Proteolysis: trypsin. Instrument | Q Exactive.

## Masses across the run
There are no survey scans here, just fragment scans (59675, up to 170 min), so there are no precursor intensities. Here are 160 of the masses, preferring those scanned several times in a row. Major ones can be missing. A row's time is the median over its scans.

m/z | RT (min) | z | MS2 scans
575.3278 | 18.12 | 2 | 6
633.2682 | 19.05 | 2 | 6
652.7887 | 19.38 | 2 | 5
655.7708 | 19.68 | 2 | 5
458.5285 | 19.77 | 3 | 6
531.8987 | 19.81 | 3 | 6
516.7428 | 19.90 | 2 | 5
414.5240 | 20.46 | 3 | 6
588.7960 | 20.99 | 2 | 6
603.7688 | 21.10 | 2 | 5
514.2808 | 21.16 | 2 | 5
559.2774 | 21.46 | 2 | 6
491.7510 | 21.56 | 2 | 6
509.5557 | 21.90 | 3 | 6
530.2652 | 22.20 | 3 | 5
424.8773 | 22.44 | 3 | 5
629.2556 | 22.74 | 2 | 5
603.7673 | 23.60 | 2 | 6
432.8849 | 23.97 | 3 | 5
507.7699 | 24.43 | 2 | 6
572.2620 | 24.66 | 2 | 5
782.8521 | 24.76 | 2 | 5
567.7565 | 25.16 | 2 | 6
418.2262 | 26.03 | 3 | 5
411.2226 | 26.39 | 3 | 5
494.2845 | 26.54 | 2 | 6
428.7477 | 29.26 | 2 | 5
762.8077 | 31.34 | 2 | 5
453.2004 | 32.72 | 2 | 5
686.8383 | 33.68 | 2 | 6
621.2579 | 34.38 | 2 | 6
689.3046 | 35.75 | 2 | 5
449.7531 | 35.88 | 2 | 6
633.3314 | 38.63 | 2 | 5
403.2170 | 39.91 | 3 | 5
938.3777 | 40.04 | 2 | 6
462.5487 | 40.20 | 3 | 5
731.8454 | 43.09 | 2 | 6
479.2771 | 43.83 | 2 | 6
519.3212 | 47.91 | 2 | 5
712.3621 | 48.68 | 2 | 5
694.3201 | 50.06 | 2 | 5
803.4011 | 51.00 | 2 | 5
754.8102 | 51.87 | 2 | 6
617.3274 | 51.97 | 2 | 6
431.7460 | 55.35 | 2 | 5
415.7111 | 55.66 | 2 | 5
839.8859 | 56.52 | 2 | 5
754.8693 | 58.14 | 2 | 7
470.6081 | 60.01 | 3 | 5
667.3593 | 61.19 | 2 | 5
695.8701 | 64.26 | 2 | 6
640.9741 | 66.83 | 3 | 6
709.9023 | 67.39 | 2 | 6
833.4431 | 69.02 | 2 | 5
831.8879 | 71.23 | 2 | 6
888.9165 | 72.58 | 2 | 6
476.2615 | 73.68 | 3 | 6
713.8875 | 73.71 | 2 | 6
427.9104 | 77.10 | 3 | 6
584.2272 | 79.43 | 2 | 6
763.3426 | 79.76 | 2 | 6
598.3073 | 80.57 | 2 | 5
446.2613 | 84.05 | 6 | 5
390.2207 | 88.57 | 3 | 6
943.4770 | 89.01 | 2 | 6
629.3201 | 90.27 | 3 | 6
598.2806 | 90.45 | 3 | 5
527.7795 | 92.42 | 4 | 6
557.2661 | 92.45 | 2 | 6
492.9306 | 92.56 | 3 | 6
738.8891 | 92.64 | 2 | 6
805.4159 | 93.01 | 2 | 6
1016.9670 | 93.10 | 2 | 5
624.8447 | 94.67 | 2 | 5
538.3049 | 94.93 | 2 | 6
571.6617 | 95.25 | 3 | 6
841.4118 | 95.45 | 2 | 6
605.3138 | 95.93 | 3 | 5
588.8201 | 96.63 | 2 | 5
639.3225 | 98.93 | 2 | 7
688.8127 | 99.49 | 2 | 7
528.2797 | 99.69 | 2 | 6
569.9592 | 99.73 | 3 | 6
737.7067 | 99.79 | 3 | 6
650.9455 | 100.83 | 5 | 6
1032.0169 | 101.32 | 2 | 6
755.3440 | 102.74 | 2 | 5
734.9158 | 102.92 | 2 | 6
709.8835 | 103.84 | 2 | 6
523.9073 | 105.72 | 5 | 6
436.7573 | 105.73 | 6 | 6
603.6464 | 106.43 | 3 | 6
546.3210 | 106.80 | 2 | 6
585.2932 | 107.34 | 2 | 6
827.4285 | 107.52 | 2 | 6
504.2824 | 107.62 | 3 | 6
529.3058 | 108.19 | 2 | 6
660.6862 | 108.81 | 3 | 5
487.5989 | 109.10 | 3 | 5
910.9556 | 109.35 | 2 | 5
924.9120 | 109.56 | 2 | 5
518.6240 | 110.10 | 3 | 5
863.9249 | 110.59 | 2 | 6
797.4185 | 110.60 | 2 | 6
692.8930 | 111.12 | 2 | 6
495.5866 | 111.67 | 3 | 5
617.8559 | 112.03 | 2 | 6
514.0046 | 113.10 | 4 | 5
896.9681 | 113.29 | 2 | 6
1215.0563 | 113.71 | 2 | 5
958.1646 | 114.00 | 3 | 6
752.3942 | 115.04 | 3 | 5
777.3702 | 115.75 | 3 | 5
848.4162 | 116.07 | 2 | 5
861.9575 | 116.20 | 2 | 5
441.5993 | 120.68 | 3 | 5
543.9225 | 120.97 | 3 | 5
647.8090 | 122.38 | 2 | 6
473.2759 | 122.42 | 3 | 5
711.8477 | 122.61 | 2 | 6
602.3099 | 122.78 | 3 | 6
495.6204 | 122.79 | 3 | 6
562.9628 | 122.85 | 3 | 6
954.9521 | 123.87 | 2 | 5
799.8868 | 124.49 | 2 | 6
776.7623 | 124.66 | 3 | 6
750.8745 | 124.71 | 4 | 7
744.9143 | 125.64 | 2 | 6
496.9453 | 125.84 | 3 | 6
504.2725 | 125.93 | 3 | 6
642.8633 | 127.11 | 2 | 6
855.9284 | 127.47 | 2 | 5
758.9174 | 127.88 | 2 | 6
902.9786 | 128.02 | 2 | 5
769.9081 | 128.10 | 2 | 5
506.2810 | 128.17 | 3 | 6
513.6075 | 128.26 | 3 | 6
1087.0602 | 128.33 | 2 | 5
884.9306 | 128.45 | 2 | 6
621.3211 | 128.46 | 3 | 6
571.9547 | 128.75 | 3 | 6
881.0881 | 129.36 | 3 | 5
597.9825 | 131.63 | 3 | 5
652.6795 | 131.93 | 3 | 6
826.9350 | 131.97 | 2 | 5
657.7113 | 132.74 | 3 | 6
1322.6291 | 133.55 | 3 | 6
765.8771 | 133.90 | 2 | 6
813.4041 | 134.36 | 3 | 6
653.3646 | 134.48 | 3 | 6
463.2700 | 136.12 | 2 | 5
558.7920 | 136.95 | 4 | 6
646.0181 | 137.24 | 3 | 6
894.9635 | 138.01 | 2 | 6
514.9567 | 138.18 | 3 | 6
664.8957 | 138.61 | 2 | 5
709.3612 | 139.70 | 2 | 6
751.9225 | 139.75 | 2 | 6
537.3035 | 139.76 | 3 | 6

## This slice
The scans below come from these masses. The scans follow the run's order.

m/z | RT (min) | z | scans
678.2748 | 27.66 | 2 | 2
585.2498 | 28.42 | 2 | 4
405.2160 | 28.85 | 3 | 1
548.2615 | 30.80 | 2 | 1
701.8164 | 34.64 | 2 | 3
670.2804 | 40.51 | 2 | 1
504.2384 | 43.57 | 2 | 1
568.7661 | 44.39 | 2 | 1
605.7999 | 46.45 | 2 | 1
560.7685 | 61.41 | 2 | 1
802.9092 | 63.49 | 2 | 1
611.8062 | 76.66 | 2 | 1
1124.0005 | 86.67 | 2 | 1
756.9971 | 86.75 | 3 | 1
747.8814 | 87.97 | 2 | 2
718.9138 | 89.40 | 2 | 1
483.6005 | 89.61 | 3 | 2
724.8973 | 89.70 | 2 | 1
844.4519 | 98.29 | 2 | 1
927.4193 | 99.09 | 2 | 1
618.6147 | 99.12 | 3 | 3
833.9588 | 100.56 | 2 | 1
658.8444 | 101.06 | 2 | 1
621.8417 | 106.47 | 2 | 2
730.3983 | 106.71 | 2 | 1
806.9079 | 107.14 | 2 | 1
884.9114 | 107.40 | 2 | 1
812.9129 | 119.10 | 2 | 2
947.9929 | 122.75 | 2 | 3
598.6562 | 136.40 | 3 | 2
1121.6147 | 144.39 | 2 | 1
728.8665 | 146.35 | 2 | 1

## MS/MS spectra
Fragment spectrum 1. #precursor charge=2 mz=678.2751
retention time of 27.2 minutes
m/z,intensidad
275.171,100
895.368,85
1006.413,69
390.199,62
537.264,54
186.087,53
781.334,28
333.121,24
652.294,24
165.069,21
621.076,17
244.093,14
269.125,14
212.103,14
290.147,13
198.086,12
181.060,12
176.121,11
Peptide call: ANM[+15.9949]QNEDFDGAK 90%
Identified fragments:
ion	m/z
y3	275.171
y4	390.199
y5	537.264
y6	652.294
y7	781.334
y8	895.368
b2	186.087
b3	333.121
y9-17	1006.413
b3-64	269.125
internal-NE	244.093

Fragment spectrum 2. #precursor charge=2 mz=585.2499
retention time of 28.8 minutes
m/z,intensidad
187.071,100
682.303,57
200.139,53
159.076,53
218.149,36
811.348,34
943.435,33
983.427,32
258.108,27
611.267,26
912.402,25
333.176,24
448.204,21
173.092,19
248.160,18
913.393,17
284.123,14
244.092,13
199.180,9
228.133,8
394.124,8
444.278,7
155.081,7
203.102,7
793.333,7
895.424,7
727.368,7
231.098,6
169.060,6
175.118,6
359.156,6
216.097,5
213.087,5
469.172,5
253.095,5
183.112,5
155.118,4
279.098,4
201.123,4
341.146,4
Peptide call: GEATEAYDDAK 99%
Identified fragments:
ion	m/z
y2	218.149
y3	333.176
y4	448.204
y5	611.267
y6	682.303
y7	811.348
y9	983.427
b2	187.071
b3	258.108
b4	359.156
y2-18	200.139
y2-17	201.123
y7-18	793.333
b2-18	169.060
b4-18	341.146
a2	159.076
internal-AT-18	155.081
internal-AT	173.092
internal-TE-28	203.102
internal-TE-18	213.087
internal-TE	231.098
internal-YD	279.098
internal-YDD	394.124

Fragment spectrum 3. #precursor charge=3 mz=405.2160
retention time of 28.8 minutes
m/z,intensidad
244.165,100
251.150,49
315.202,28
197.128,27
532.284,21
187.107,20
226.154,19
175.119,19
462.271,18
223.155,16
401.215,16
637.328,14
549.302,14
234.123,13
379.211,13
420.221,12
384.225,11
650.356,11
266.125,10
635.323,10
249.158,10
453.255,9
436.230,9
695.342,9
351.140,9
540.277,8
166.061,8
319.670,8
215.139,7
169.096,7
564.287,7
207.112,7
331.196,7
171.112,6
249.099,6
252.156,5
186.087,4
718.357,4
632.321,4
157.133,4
Peptide call: LHQGQTSFAPK 99%
Identified fragments:
ion	m/z
y2	244.165
y3	315.202
y4	462.271
y5	549.302
y6	650.356
b2	251.150
b3	379.211
b4	436.230
b5	564.287
y2-18	226.154
a2	223.155
internal-AP	169.096
internal-QG	186.087
internal-HQ	266.125

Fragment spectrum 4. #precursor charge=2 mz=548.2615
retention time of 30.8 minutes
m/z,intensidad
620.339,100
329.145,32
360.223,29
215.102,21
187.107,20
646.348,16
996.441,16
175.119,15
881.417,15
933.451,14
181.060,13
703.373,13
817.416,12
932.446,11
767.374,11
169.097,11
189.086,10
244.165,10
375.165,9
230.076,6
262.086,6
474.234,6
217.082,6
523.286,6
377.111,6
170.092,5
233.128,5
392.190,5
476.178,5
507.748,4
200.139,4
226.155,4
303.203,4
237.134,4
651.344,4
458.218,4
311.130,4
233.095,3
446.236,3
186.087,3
Peptide call: VDNM[+15.9949]PYGGVK 99%
Identified fragments:
ion	m/z
y3	303.203
y4	360.223
y5	523.286
y6	620.339
y7	767.374
y8	881.417
y9	996.441
b2	215.102
b3	329.145
b4	476.178
y7-64	703.373
y8-64	817.416
y9-64	932.446
a2	187.107
internal-DN	230.076
internal-NM[+15.9949]	262.086
internal-PYGG	375.165
internal-DNM[+15.9949]	377.111
internal-PYGGV	474.234

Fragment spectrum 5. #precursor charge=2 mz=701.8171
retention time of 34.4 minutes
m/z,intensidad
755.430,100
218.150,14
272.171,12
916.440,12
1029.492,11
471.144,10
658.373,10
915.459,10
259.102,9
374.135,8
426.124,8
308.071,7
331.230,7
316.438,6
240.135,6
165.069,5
Peptide call: SGNDNC[+57.0215]PPETLAK 99%
Identified fragments:
ion	m/z
y2	218.150
y3	331.230
y6	658.373
y7	755.430
y8	915.459
y9	1029.492
b3	259.102
b4	374.135
b5-17	471.144

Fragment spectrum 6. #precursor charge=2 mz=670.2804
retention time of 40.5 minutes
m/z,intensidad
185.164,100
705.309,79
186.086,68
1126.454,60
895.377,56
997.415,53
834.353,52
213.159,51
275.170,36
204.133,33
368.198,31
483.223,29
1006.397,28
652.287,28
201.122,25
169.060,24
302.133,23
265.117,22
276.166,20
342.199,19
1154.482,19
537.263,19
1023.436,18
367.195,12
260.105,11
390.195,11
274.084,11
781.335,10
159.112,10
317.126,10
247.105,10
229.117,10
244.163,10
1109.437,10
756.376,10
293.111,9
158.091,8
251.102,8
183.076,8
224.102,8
Against scan 1, this peptide measures about 15.99 Da lighter. The peaks in common include scan 1's b2, y3, y4, y5, y6, y7 and y8. Shifted by that mass: scan 1's b3 to 317.126.
Peptide call: ANMQNEDFDGAK 99%
Identified fragments:
ion	m/z
y3	275.170
y4	390.195
y5	537.263
y6	652.287
y7	781.335
y8	895.377
y9	1023.436
y10	1154.482
b2	186.086
b3	317.126
y2-17	201.122
y9-17	1006.397
b2-17	169.060
a2	158.091
Likely interfering peptide: LVEYEGGGEETR (2+, m/z 669.81): b2 213.159, y2 276.166, b3 342.199, y7 705.309, y8 834.353, y9 997.415, y10 1126.454

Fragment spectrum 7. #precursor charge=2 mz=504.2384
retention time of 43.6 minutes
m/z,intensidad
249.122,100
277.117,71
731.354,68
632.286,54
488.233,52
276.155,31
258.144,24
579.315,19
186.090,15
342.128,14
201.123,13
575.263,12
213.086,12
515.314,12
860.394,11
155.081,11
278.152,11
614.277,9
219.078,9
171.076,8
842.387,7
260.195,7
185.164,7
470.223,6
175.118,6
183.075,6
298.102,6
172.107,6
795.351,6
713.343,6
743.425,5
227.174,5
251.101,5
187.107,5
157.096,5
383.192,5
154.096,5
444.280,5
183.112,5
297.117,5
Peptide call: FEVGSPDEK 99%
Identified fragments:
ion	m/z
y2	276.155
y4	488.233
y5	575.263
y6	632.286
y7	731.354
y8	860.394
b2	277.117
y2-18	258.144
y4-18	470.223
y6-18	614.277
y7-18	713.343
y8-18	842.387
a2	249.122
internal-VG	157.096
internal-PD	213.086
internal-PDE	342.128

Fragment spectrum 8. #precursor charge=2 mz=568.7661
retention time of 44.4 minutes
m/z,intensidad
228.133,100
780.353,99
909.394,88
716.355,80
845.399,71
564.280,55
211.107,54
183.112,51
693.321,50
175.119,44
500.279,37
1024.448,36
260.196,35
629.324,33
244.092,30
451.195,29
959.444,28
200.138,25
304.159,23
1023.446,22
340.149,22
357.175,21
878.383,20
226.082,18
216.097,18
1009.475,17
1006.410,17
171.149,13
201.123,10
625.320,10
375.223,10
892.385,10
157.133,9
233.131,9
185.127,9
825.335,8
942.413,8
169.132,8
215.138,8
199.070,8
Peptide call: LNESELM[+15.9949]ER 99%
Identified fragments:
ion	m/z
y1	175.119
y2	304.159
y3	451.195
y4	564.280
y5	693.321
y6	780.353
y7	909.394
y8	1023.446
b2	228.133
b3	357.175
y4-64	500.279
y5-64	629.324
y6-64	716.355
y7-64	845.399
y8-64	959.444
y8-17	1006.410
b2-17	211.107
b3-17	340.149
a2	200.138
internal-NE-28	216.097
internal-NE-18	226.082
internal-NE	244.092

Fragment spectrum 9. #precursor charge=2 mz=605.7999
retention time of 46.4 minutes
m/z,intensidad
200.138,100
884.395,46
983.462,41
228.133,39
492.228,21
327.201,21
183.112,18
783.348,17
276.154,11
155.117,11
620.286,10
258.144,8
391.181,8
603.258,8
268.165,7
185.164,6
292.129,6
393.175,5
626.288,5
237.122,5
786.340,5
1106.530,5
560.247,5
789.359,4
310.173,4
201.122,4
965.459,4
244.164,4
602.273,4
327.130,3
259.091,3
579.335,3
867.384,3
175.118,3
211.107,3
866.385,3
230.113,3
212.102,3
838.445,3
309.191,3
Peptide call: NLVTYQTDEK 99%
Identified fragments:
ion	m/z
y2	276.154
y3	391.181
y4	492.228
y5	620.286
y6	783.348
y7	884.395
y8	983.462
b2	228.133
b3	327.201
y2-18	258.144
y5-18	602.273
y5-17	603.258
y7-18	866.385
y8-18	965.459
b2-17	211.107
b3-18	309.191
b3-17	310.173
a2	200.138
internal-VT-18	183.112
internal-VT	201.122
internal-QT-18	212.102
internal-QT	230.113
internal-YQ	292.129
internal-TYQ	393.175
y7-18 13C	867.384

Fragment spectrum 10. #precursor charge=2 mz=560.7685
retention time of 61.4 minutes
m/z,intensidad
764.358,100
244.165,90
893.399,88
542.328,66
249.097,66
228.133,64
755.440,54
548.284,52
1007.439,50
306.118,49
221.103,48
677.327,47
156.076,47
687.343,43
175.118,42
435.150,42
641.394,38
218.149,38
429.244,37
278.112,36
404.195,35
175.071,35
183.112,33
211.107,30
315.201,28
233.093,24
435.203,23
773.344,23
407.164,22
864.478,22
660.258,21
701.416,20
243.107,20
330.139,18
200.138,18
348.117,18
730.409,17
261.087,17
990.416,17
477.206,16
Relative to scan 8, this peptide measures about 16.00 Da lighter. Recurring here: scan 8's b2 and y1. Shifted by that mass: that scan's y3 to 435.203, y4 to 548.284, y5 to 677.327, y6 to 764.358, y7 to 893.399.
Peptide call: LNESELMER 99%
Identified fragments:
ion	m/z
y1	175.118
y3	435.203
y4	548.284
y5	677.327
y6	764.358
y7	893.399
y8	1007.439
b2	228.133
y8-17	990.416
b2-17	211.107
a2	200.138

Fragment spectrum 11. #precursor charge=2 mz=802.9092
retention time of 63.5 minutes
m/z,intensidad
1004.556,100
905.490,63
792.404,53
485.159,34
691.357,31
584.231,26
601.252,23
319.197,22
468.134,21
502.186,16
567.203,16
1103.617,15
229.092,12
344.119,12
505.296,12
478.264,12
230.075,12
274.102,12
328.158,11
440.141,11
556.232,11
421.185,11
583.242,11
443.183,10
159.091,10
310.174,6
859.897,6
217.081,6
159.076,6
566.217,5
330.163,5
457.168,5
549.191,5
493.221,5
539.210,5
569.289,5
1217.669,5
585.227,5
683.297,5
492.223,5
Peptide call: SADNNVVLTGESVTAK 99%
Identified fragments:
ion	m/z
y3	319.197
y5	505.296
y7	691.357
y8	792.404
y9	905.490
y10	1004.556
y11	1103.617
y12	1217.669
b2	159.076
b3	274.102
b5	502.186
b6	601.252
b5-17	485.159
b6-18	583.242
b6-17	584.231
b7-17	683.297
internal-ES	217.081
internal-NN	229.092
internal-DN	230.075
internal-NNV	328.158
internal-DNN	344.119
internal-DNNV	443.183

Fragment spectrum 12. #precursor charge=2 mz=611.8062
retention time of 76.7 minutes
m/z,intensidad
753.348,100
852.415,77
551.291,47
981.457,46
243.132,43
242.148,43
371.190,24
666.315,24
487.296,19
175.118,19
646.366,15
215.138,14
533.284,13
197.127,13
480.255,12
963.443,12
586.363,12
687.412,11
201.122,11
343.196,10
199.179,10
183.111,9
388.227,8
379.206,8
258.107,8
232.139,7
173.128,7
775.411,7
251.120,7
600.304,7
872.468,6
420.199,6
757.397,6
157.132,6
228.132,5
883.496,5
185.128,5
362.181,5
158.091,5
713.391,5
Peptide call: GALEVSDATFGR 99%
Identified fragments:
ion	m/z
y1	175.118
y2	232.139
y3	379.206
y4	480.255
y5	551.291
y6	666.315
y7	753.348
y8	852.415
y9	981.457
b3	242.148
b4	371.190
y1-17	158.091
y3-17	362.181
y5-18	533.284
y9-18	963.443
a4	343.196
internal-AL-28	157.132
internal-AL	185.128
internal-LE-28	215.138
internal-LE	243.132

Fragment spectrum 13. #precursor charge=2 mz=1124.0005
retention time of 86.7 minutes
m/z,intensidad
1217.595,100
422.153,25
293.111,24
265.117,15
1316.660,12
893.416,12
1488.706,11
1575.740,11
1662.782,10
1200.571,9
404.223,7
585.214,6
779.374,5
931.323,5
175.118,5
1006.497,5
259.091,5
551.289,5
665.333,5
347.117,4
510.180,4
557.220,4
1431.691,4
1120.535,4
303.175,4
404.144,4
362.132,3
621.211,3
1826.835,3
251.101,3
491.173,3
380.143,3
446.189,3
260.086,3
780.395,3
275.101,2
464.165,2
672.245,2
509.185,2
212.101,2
Peptide call: YEEYSSGDVPNLNNNFTQR 99%
Identified fragments:
ion	m/z
y1	175.118
y2	303.175
y3	404.223
y4	551.289
y5	665.333
y6	779.374
y7	893.416
y8	1006.497
y9	1120.535
y10	1217.595
y11	1316.660
y12	1431.691
y13	1488.706
y14	1575.740
y15	1662.782
b2	293.111
b3	422.153
b4	585.214
b5	672.245
b8	931.323
y10-17	1200.571
b2-18	275.101
b3-18	404.144
a2	265.117
a4	557.220
internal-PN	212.101
internal-YS	251.101
internal-EE	259.091
internal-SGD	260.086
internal-SSGD	347.117
internal-EYS-18	362.132
internal-EYS	380.143
internal-EEYS	509.185

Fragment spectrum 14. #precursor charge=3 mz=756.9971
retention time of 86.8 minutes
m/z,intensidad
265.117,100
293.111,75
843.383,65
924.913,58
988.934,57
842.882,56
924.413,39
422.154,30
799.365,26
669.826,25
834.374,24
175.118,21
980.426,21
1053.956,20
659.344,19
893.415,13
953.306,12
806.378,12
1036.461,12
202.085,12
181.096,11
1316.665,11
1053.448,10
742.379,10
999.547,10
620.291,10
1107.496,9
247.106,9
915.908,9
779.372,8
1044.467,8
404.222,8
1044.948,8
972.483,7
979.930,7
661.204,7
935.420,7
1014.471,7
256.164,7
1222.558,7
Relative to scan 13, this peptide measures about 21.98 Da heavier. Shared peaks include that scan's b2, b3, y1, y3, y6, y7 and y11. Shifted by that mass: that scan's b8 to 953.306.
Peptide call: YEEYSSGDVPNLNNNFTQR with a sodium ion in place of a proton (+21.982 Da) (unlocalised) 90%
Identified fragments:
ion	m/z
y1	175.118
y3	404.222
y6	779.372
y7	893.415
y11	1316.665
y14^2+	799.365
y15^2+	842.882
y16^2+	924.413
y17^2+	988.934
y18^2+	1053.448
b2	293.111
b3	422.154
b8	953.306
y15-17^2+	834.374
y17-18^2+	979.930
y17-17^2+	980.426
y18-17^2+	1044.948
a2	265.117
y15^2+ 13C	843.383
y16^2+ 13C	924.913
y18^2+ 13C	1053.956

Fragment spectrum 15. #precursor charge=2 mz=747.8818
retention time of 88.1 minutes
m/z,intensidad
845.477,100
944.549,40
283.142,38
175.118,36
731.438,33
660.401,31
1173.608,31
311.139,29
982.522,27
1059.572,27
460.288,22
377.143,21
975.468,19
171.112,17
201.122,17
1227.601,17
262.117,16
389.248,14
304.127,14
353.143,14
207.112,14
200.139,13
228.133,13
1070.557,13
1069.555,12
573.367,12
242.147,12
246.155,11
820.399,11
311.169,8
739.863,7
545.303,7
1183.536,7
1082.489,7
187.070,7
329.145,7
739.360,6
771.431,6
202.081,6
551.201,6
Peptide call: SSFNDVNASIATIR 99%
Identified fragments:
ion	m/z
y1	175.118
y3	389.248
y4	460.288
y5	573.367
y6	660.401
y7	731.438
y8	845.477
y9	944.549
y10	1059.572
y11	1173.608
b5	551.201
b3-18	304.127
prec-17^2+	739.360
internal-SI	201.122
internal-FN	262.117
internal-NDV	329.145
internal-FND	377.143
prec-17^2+ 13C	739.863

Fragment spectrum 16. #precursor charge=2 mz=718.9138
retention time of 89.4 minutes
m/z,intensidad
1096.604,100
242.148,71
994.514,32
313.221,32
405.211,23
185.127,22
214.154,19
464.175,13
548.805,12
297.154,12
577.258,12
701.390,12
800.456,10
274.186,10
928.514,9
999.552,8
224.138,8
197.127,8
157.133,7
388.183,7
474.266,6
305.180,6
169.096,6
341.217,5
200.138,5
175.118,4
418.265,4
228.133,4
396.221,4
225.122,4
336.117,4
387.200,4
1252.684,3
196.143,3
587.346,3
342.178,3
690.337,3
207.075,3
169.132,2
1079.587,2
Peptide call: LAGVPAQVNIAEVR 99%
Identified fragments:
ion	m/z
y1	175.118
y2	274.186
y4	474.266
y5	587.346
y6	701.390
y7	800.456
y8	928.514
y9	999.552
y10	1096.604
y10^2+	548.805
y12	1252.684
b2	185.127
b3	242.148
b4	341.217
y10-17	1079.587
b3-18	224.138
a2	157.133
a3	214.154
a4	313.221
internal-PA	169.096
internal-VP-28	169.132
internal-VP	197.127
internal-QV-28	200.138
internal-QV	228.133
internal-PAQ	297.154
internal-VPAQ	396.221

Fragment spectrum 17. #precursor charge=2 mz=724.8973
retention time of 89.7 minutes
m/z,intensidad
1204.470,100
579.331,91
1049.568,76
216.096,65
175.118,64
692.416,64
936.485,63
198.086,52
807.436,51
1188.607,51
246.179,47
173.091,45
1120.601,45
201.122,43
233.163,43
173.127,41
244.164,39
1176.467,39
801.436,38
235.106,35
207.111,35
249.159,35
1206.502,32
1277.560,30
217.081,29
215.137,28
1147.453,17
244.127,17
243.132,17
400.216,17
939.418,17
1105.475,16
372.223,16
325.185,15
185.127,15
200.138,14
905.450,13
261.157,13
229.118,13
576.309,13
Peptide call: GSALALEDIPGHIR 99%
Identified fragments:
ion	m/z
y1	175.118
y5	579.331
y6	692.416
y7	807.436
y8	936.485
y9	1049.568
y10	1120.601
b3	216.096
b5	400.216
b3-18	198.086
a5	372.223

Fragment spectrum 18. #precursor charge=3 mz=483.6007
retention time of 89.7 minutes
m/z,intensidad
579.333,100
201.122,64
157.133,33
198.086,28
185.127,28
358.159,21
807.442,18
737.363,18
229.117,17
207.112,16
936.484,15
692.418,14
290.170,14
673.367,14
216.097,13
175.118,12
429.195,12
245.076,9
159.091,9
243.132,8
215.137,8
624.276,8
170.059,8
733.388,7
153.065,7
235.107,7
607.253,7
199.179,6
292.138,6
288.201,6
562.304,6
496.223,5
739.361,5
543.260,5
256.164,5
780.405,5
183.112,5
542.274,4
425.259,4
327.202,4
Same neutral mass as scan 17, in a different charge state and at about the same time. Recurring here: that scan's b3, y1, y5, y6, y7 and y8.
Peptide call: GSALALEDIPGHIR 99%
Identified fragments:
ion	m/z
y1	175.118
y2	288.201
y3	425.259
y5	579.333
y5^2+	290.170
y6	692.418
y7	807.442
y8	936.484
b3	216.097
y5-17	562.304
b3-18	198.086
b8-18	739.361
internal-AL-28	157.133
internal-AL	185.127
internal-DI-28	201.122
internal-LE-28	215.137
internal-DI	229.117
internal-LE	243.132
internal-ED	245.076
internal-ALA	256.164
internal-PGH	292.138
internal-LED	358.159
internal-ALED	429.195

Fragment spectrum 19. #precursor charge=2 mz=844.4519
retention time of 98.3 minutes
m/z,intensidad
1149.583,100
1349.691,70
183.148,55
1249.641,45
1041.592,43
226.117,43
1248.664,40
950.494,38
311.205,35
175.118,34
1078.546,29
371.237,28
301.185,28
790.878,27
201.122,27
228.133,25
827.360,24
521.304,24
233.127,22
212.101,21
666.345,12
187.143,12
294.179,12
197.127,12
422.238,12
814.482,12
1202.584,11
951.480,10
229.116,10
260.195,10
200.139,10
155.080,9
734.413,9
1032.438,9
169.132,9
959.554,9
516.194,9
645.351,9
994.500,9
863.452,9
Peptide call: AGPITVAQSESYLPVR 99%
Identified fragments:
ion	m/z
y1	175.118
y3	371.237
y6	734.413
y7	863.452
y8	950.494
y9	1078.546
y10	1149.583
y11	1248.664
y12	1349.691
b3	226.117
y12-18^2+	666.345
b5-18	422.238
b6-18	521.304
internal-GP	155.080
internal-PV-28	169.132
internal-PV	197.127
internal-TV	201.122

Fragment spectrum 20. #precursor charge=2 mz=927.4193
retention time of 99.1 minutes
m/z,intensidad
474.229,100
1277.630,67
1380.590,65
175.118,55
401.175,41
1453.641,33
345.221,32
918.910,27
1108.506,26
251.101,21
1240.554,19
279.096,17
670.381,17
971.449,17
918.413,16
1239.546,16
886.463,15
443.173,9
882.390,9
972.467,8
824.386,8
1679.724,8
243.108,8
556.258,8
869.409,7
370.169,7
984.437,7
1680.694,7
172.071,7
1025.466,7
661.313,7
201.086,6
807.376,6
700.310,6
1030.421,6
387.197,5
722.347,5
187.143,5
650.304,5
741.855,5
Peptide call: REDGIEEAFAFDSPDR 90%
Identified fragments:
ion	m/z
y1	175.118
y3	387.197
y4	474.229
y9	1025.466
y13	1453.641
b3	401.175
b12	1380.590
b15	1679.724
y3-17	370.169
y15-17	1680.694
b8-18	882.390
prec-18^2+	918.413
prec-17^2+	918.910
internal-EA	201.086

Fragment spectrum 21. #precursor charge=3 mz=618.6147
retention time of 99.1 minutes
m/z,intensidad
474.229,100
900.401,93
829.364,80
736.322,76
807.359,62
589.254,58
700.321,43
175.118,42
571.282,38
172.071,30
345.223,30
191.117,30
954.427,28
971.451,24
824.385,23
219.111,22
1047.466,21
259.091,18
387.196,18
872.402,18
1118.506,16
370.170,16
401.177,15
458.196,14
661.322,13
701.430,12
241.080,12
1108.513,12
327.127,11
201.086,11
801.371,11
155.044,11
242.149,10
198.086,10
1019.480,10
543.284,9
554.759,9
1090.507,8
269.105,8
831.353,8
The same neutral mass as scan 20, at another charge and at about the same time. Recurring here: that scan's b3, y1, y3 and y4.
Peptide call: REDGIEEAFAFDSPDR 99%
Identified fragments:
ion	m/z
y1	175.118
y3	387.196
y4	474.229
y5	589.254
y6	736.322
y7	807.359
y8	954.427
b3	401.177
b4	458.196
b5	571.282
b6	700.321
b7	829.364
b8	900.401
b9	1047.466
b10	1118.506
y3-17	370.170
b15-18^2+	831.353
a5	543.284
a7	801.371
a8	872.402
a9	1019.480
a10	1090.507
internal-AF-28	191.117
internal-EA	201.086
internal-AF	219.111
internal-EE-18	241.080
internal-EE	259.091

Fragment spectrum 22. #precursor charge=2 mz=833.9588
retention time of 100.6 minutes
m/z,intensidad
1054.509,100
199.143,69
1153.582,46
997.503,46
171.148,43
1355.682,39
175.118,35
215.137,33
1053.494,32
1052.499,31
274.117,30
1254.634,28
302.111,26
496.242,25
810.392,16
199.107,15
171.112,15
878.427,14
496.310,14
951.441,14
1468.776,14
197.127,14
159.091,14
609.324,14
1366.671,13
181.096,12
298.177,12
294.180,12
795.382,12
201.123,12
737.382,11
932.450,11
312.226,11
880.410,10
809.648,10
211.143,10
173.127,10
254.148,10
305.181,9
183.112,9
Peptide call: VVLTTVGPYQIYGEK 99%
Identified fragments:
ion	m/z
y4	496.242
y5	609.324
y6	737.382
y8	997.503
y9	1054.509
y10	1153.582
y11	1254.634
y12	1355.682
y13	1468.776
b2	199.143
b3	312.226
b5-18	496.310
a2	171.148
internal-TV-28	173.127
internal-TV-18	183.112
internal-LT-18	197.127
internal-TV	201.123
internal-LT	215.137
internal-VGP	254.148

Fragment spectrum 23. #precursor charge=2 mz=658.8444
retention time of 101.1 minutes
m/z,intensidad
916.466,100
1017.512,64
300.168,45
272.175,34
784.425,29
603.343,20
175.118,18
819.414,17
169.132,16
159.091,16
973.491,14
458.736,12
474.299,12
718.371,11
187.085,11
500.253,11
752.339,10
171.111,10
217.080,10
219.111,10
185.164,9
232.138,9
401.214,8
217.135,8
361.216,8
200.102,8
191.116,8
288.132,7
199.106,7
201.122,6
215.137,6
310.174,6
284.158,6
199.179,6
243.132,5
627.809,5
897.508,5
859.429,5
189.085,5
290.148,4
Peptide call: IWTPTDELSVR 99%
Identified fragments:
ion	m/z
y1	175.118
y3	361.216
y4	474.299
y5	603.343
y6	718.371
y7	819.414
y8	916.466
y8^2+	458.736
y9	1017.512
b2	300.168
b3	401.214
y9-18^2+	500.253
a2	272.175
internal-TP-28	171.111
internal-TD-28	189.085
internal-TP	199.106
internal-LS	201.122
internal-EL-28	215.137
internal-TD	217.080
internal-EL	243.132
internal-WT	288.132
imm(W)	159.091

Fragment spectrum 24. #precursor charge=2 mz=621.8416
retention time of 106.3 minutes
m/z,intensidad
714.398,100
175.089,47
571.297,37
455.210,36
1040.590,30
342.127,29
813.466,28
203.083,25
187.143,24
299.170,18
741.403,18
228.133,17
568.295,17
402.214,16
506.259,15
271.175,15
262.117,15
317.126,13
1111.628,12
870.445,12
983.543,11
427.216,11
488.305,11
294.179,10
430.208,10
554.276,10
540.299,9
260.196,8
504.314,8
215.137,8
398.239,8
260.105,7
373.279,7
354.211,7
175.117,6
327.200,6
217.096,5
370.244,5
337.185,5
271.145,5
Peptide call: MAGGLVPEDLIK 99%
Identified fragments:
ion	m/z
y2	260.196
y3	373.279
y4	488.305
y6	714.398
y7	813.466
y10	1040.590
y11	1111.628
b2	203.083
b3	260.105
b4	317.126
b5	430.208
a2	175.089
a5	402.214
internal-GGL	228.133
internal-AGGL	299.170
internal-GGLV	327.200
internal-PED	342.127
internal-PEDL	455.210
internal-PEDLI	568.295

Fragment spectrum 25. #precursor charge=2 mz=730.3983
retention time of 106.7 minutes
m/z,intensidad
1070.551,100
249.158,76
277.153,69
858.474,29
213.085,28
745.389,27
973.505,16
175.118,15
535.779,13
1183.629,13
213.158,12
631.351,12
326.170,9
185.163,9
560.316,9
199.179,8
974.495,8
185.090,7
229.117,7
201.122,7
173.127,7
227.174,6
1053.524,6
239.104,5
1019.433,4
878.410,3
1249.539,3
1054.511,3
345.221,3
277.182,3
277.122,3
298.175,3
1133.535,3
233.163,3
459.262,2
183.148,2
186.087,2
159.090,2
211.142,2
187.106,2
Peptide call: LYLPDINATNGLR 99%
Identified fragments:
ion	m/z
y1	175.118
y3	345.221
y4	459.262
y5	560.316
y6	631.351
y7	745.389
y8	858.474
y9	973.505
y10	1070.551
y10^2+	535.779
y11	1183.629
b2	277.153
y10-17	1053.524
a2	249.158
internal-LP-28	183.148
internal-PD-28	185.090
internal-NA	186.087
internal-DI-28	201.122
internal-LP	211.142
internal-PD	213.085
internal-DI	229.117
internal-LPD	326.170

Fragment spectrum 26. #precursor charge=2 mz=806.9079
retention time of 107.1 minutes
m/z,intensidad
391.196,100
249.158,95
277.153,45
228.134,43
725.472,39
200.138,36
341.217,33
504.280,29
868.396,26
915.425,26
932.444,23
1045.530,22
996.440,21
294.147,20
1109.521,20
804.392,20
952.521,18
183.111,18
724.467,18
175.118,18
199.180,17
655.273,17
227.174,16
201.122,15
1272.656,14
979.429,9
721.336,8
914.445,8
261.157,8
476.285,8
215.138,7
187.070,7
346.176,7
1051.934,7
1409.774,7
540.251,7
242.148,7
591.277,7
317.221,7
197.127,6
Peptide call: YINLLQNVDM[+15.9949]VM[+15.9949]K 99%
Identified fragments:
ion	m/z
y2	294.147
y4	540.251
y5	655.273
y7	868.396
y8	996.440
y9	1109.521
b2	277.153
b3	391.196
b4	504.280
y5-64	591.277
y7-64	804.392
y8-64	932.444
y8-17	979.429
y9-64	1045.530
y11-64	1272.656
a2	249.158
a4	476.285
internal-LL-28	199.180
internal-IN-28	200.138
internal-LL	227.174
internal-IN	228.134
internal-LQ	242.148
internal-INL	341.217

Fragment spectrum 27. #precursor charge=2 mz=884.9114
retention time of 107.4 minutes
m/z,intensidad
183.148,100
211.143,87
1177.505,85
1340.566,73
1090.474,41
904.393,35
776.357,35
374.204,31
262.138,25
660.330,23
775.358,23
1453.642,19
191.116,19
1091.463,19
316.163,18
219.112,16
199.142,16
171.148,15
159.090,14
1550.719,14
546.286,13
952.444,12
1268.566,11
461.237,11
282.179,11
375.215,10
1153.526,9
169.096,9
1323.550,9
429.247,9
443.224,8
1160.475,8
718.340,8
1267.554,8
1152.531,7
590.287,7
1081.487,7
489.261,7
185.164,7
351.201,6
Peptide call: FAPLYSWEDNGNIDK 99%
Identified fragments:
ion	m/z
y2	262.138
y4	489.261
y5	546.286
y6	660.330
y7	775.358
y8	904.393
y9	1090.474
y10	1177.505
y11	1340.566
y12	1453.642
y13	1550.719
b2	219.112
b3	316.163
b4	429.247
y10-17	1160.475
y11-17	1323.550
a2	191.116
internal-AP	169.096
internal-PL-28	183.148
internal-PL	211.143
internal-APL	282.179
internal-PLY	374.204
internal-PLYS	461.237
internal-PLYSWE	776.357
imm(W)	159.090

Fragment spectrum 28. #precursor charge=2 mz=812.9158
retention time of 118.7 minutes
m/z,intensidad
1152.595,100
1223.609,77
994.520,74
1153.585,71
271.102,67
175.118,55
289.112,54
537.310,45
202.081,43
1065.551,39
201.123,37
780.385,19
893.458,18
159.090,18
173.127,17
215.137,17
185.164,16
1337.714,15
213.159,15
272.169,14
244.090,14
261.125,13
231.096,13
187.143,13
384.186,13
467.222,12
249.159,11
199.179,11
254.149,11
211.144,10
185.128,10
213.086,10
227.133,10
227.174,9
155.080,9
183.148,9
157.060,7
Peptide call: SNSLASATIEALYER 99%
Identified fragments:
ion	m/z
y1	175.118
y3	467.222
y6	780.385
y7	893.458
y8	994.520
y9	1065.551
y11	1223.609
b2	202.081
b3	289.112
b3-18	271.102
b4-18	384.186
internal-SL-28	173.127
internal-LA	185.128
internal-TI-28	187.143
internal-SL	201.123
internal-TI	215.137

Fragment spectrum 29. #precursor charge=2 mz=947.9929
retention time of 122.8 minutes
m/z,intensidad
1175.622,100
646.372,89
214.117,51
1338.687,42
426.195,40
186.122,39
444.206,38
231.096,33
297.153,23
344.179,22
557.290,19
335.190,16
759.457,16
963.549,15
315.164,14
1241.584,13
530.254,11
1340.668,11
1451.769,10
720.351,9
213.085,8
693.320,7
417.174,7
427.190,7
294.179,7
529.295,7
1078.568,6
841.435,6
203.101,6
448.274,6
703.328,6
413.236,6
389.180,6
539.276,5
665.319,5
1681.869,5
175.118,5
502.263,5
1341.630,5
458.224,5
Peptide call: NVTEIYPDGFLPTITSK 99%
Identified fragments:
ion	m/z
y3	335.190
y4	448.274
y6	646.372
y7	759.457
y9	963.549
y10	1078.568
y11	1175.622
y12	1338.687
y13	1451.769
y15	1681.869
y15^2+	841.435
b2	214.117
b3	315.164
b4	444.206
b5	557.290
b6	720.351
b3-18	297.153
b4-18	426.195
b5-18	539.276
b6-17	703.328
a2	186.122
a5	529.295
internal-TE-28	203.101
internal-PD	213.085
internal-TE	231.096
internal-TEI	344.179
internal-PTIT	413.236
internal-PDGF	417.174
internal-PDGFL	530.254

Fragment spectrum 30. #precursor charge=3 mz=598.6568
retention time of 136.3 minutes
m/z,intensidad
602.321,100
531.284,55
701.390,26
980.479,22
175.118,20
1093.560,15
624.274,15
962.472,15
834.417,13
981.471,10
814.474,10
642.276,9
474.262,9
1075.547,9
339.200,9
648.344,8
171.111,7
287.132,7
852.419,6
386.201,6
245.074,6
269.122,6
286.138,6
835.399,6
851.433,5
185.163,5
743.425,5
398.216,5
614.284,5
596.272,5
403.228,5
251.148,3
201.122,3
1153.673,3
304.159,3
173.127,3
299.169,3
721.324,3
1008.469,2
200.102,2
Peptide call: EDFLHPLQLVAGAVER 99%
Identified fragments:
ion	m/z
y1	175.118
y2	304.159
y3	403.228
y4	474.262
y5	531.284
y6	602.321
y7	701.390
y8	814.474
b2	245.074
b7	852.419
b8	980.479
b9	1093.560
y2-17	287.132
y3-17	386.201
b5-18	624.274
b6-18	721.324
b8-18	962.472
b9-18	1075.547
internal-VA	171.111
internal-AGA	200.102
internal-LH	251.148
internal-VAGA	299.169
internal-PLQ	339.200
internal-FLH	398.216

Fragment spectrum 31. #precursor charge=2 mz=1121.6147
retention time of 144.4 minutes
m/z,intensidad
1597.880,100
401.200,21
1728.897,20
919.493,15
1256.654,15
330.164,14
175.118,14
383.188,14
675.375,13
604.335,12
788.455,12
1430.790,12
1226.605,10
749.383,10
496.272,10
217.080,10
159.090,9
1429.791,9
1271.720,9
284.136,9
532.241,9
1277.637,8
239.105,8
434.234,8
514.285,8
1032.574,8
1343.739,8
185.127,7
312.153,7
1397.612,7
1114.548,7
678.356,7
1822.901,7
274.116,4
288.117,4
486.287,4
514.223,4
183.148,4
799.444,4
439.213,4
Peptide call: LASEIMPASAEQLLLAGITSAR 90%
Identified fragments:
ion	m/z
y1	175.118
y4	434.234
y6	604.335
y7	675.375
y8	788.455
y12	1271.720
y14	1429.791
y16	1597.880
y16^2+	799.444
y17	1728.897
b2	185.127
b4	401.200
b5	514.285
b4-18	383.188
b5-18	496.272
a5	486.287
internal-SE	217.080
internal-ASE	288.117
internal-SEI-18	312.153
internal-SEI	330.164
y14 13C	1430.790

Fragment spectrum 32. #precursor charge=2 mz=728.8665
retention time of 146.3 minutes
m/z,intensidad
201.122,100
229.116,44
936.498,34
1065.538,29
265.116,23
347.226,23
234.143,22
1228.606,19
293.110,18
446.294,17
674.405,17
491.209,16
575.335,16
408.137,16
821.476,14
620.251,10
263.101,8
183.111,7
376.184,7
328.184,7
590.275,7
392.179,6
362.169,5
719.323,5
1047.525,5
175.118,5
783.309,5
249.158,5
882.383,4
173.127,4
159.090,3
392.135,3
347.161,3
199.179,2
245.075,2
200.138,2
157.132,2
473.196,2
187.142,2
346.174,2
Peptide call: DLYEDFVEVLSK 99%
Identified fragments:
ion	m/z
y2	234.143
y3	347.226
y4	446.294
y5	575.335
y6	674.405
y7	821.476
y8	936.498
y9	1065.538
y10	1228.606
b2	229.116
b3	392.179
b6	783.309
b7	882.383
y9-18	1047.525
a2	201.122
internal-ED	245.075
internal-DF	263.101
internal-YE-28	265.116
internal-YE	293.110
internal-VEV	328.184
internal-DFV	362.169
internal-FVE	376.184
internal-YED	408.137
internal-EDFV	491.209

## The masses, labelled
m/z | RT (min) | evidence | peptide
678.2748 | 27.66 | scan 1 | ANM[+15.9949]QNEDFDGAK
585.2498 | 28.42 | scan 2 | GEATEAYDDAK
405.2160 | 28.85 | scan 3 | LHQGQTSFAPK
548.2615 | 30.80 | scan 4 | VDNM[+15.9949]PYGGVK
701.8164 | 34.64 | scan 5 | SGNDNC[+57.0215]PPETLAK
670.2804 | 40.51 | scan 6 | ANMQNEDFDGAK
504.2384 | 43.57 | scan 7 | FEVGSPDEK
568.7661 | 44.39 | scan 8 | LNESELM[+15.9949]ER
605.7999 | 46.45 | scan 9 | NLVTYQTDEK
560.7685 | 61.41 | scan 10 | LNESELMER
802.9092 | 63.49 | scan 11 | SADNNVVLTGESVTAK
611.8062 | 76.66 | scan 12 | GALEVSDATFGR
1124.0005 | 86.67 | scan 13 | YEEYSSGDVPNLNNNFTQR
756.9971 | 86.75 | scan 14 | YEEYSSGDVPNLNNNFTQR plus a sodium ion in place of a proton (+21.982 Da), site not determined
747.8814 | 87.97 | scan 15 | SSFNDVNASIATIR
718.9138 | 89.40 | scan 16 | LAGVPAQVNIAEVR
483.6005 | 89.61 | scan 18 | GSALALEDIPGHIR
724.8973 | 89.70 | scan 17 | GSALALEDIPGHIR
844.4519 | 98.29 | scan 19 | AGPITVAQSESYLPVR
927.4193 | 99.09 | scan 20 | REDGIEEAFAFDSPDR
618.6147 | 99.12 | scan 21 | REDGIEEAFAFDSPDR
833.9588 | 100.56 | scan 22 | VVLTTVGPYQIYGEK
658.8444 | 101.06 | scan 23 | IWTPTDELSVR
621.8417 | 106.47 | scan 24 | MAGGLVPEDLIK
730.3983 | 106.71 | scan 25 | LYLPDINATNGLR
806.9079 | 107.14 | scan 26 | YINLLQNVDM[+15.9949]VM[+15.9949]K
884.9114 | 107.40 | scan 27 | FAPLYSWEDNGNIDK
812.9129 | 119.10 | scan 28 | SNSLASATIEALYER
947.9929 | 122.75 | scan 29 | NVTEIYPDGFLPTITSK
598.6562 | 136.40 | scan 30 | EDFLHPLQLVAGAVER
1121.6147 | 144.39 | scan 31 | LASEIMPASAEQLLLAGITSAR
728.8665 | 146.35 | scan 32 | DLYEDFVEVLSK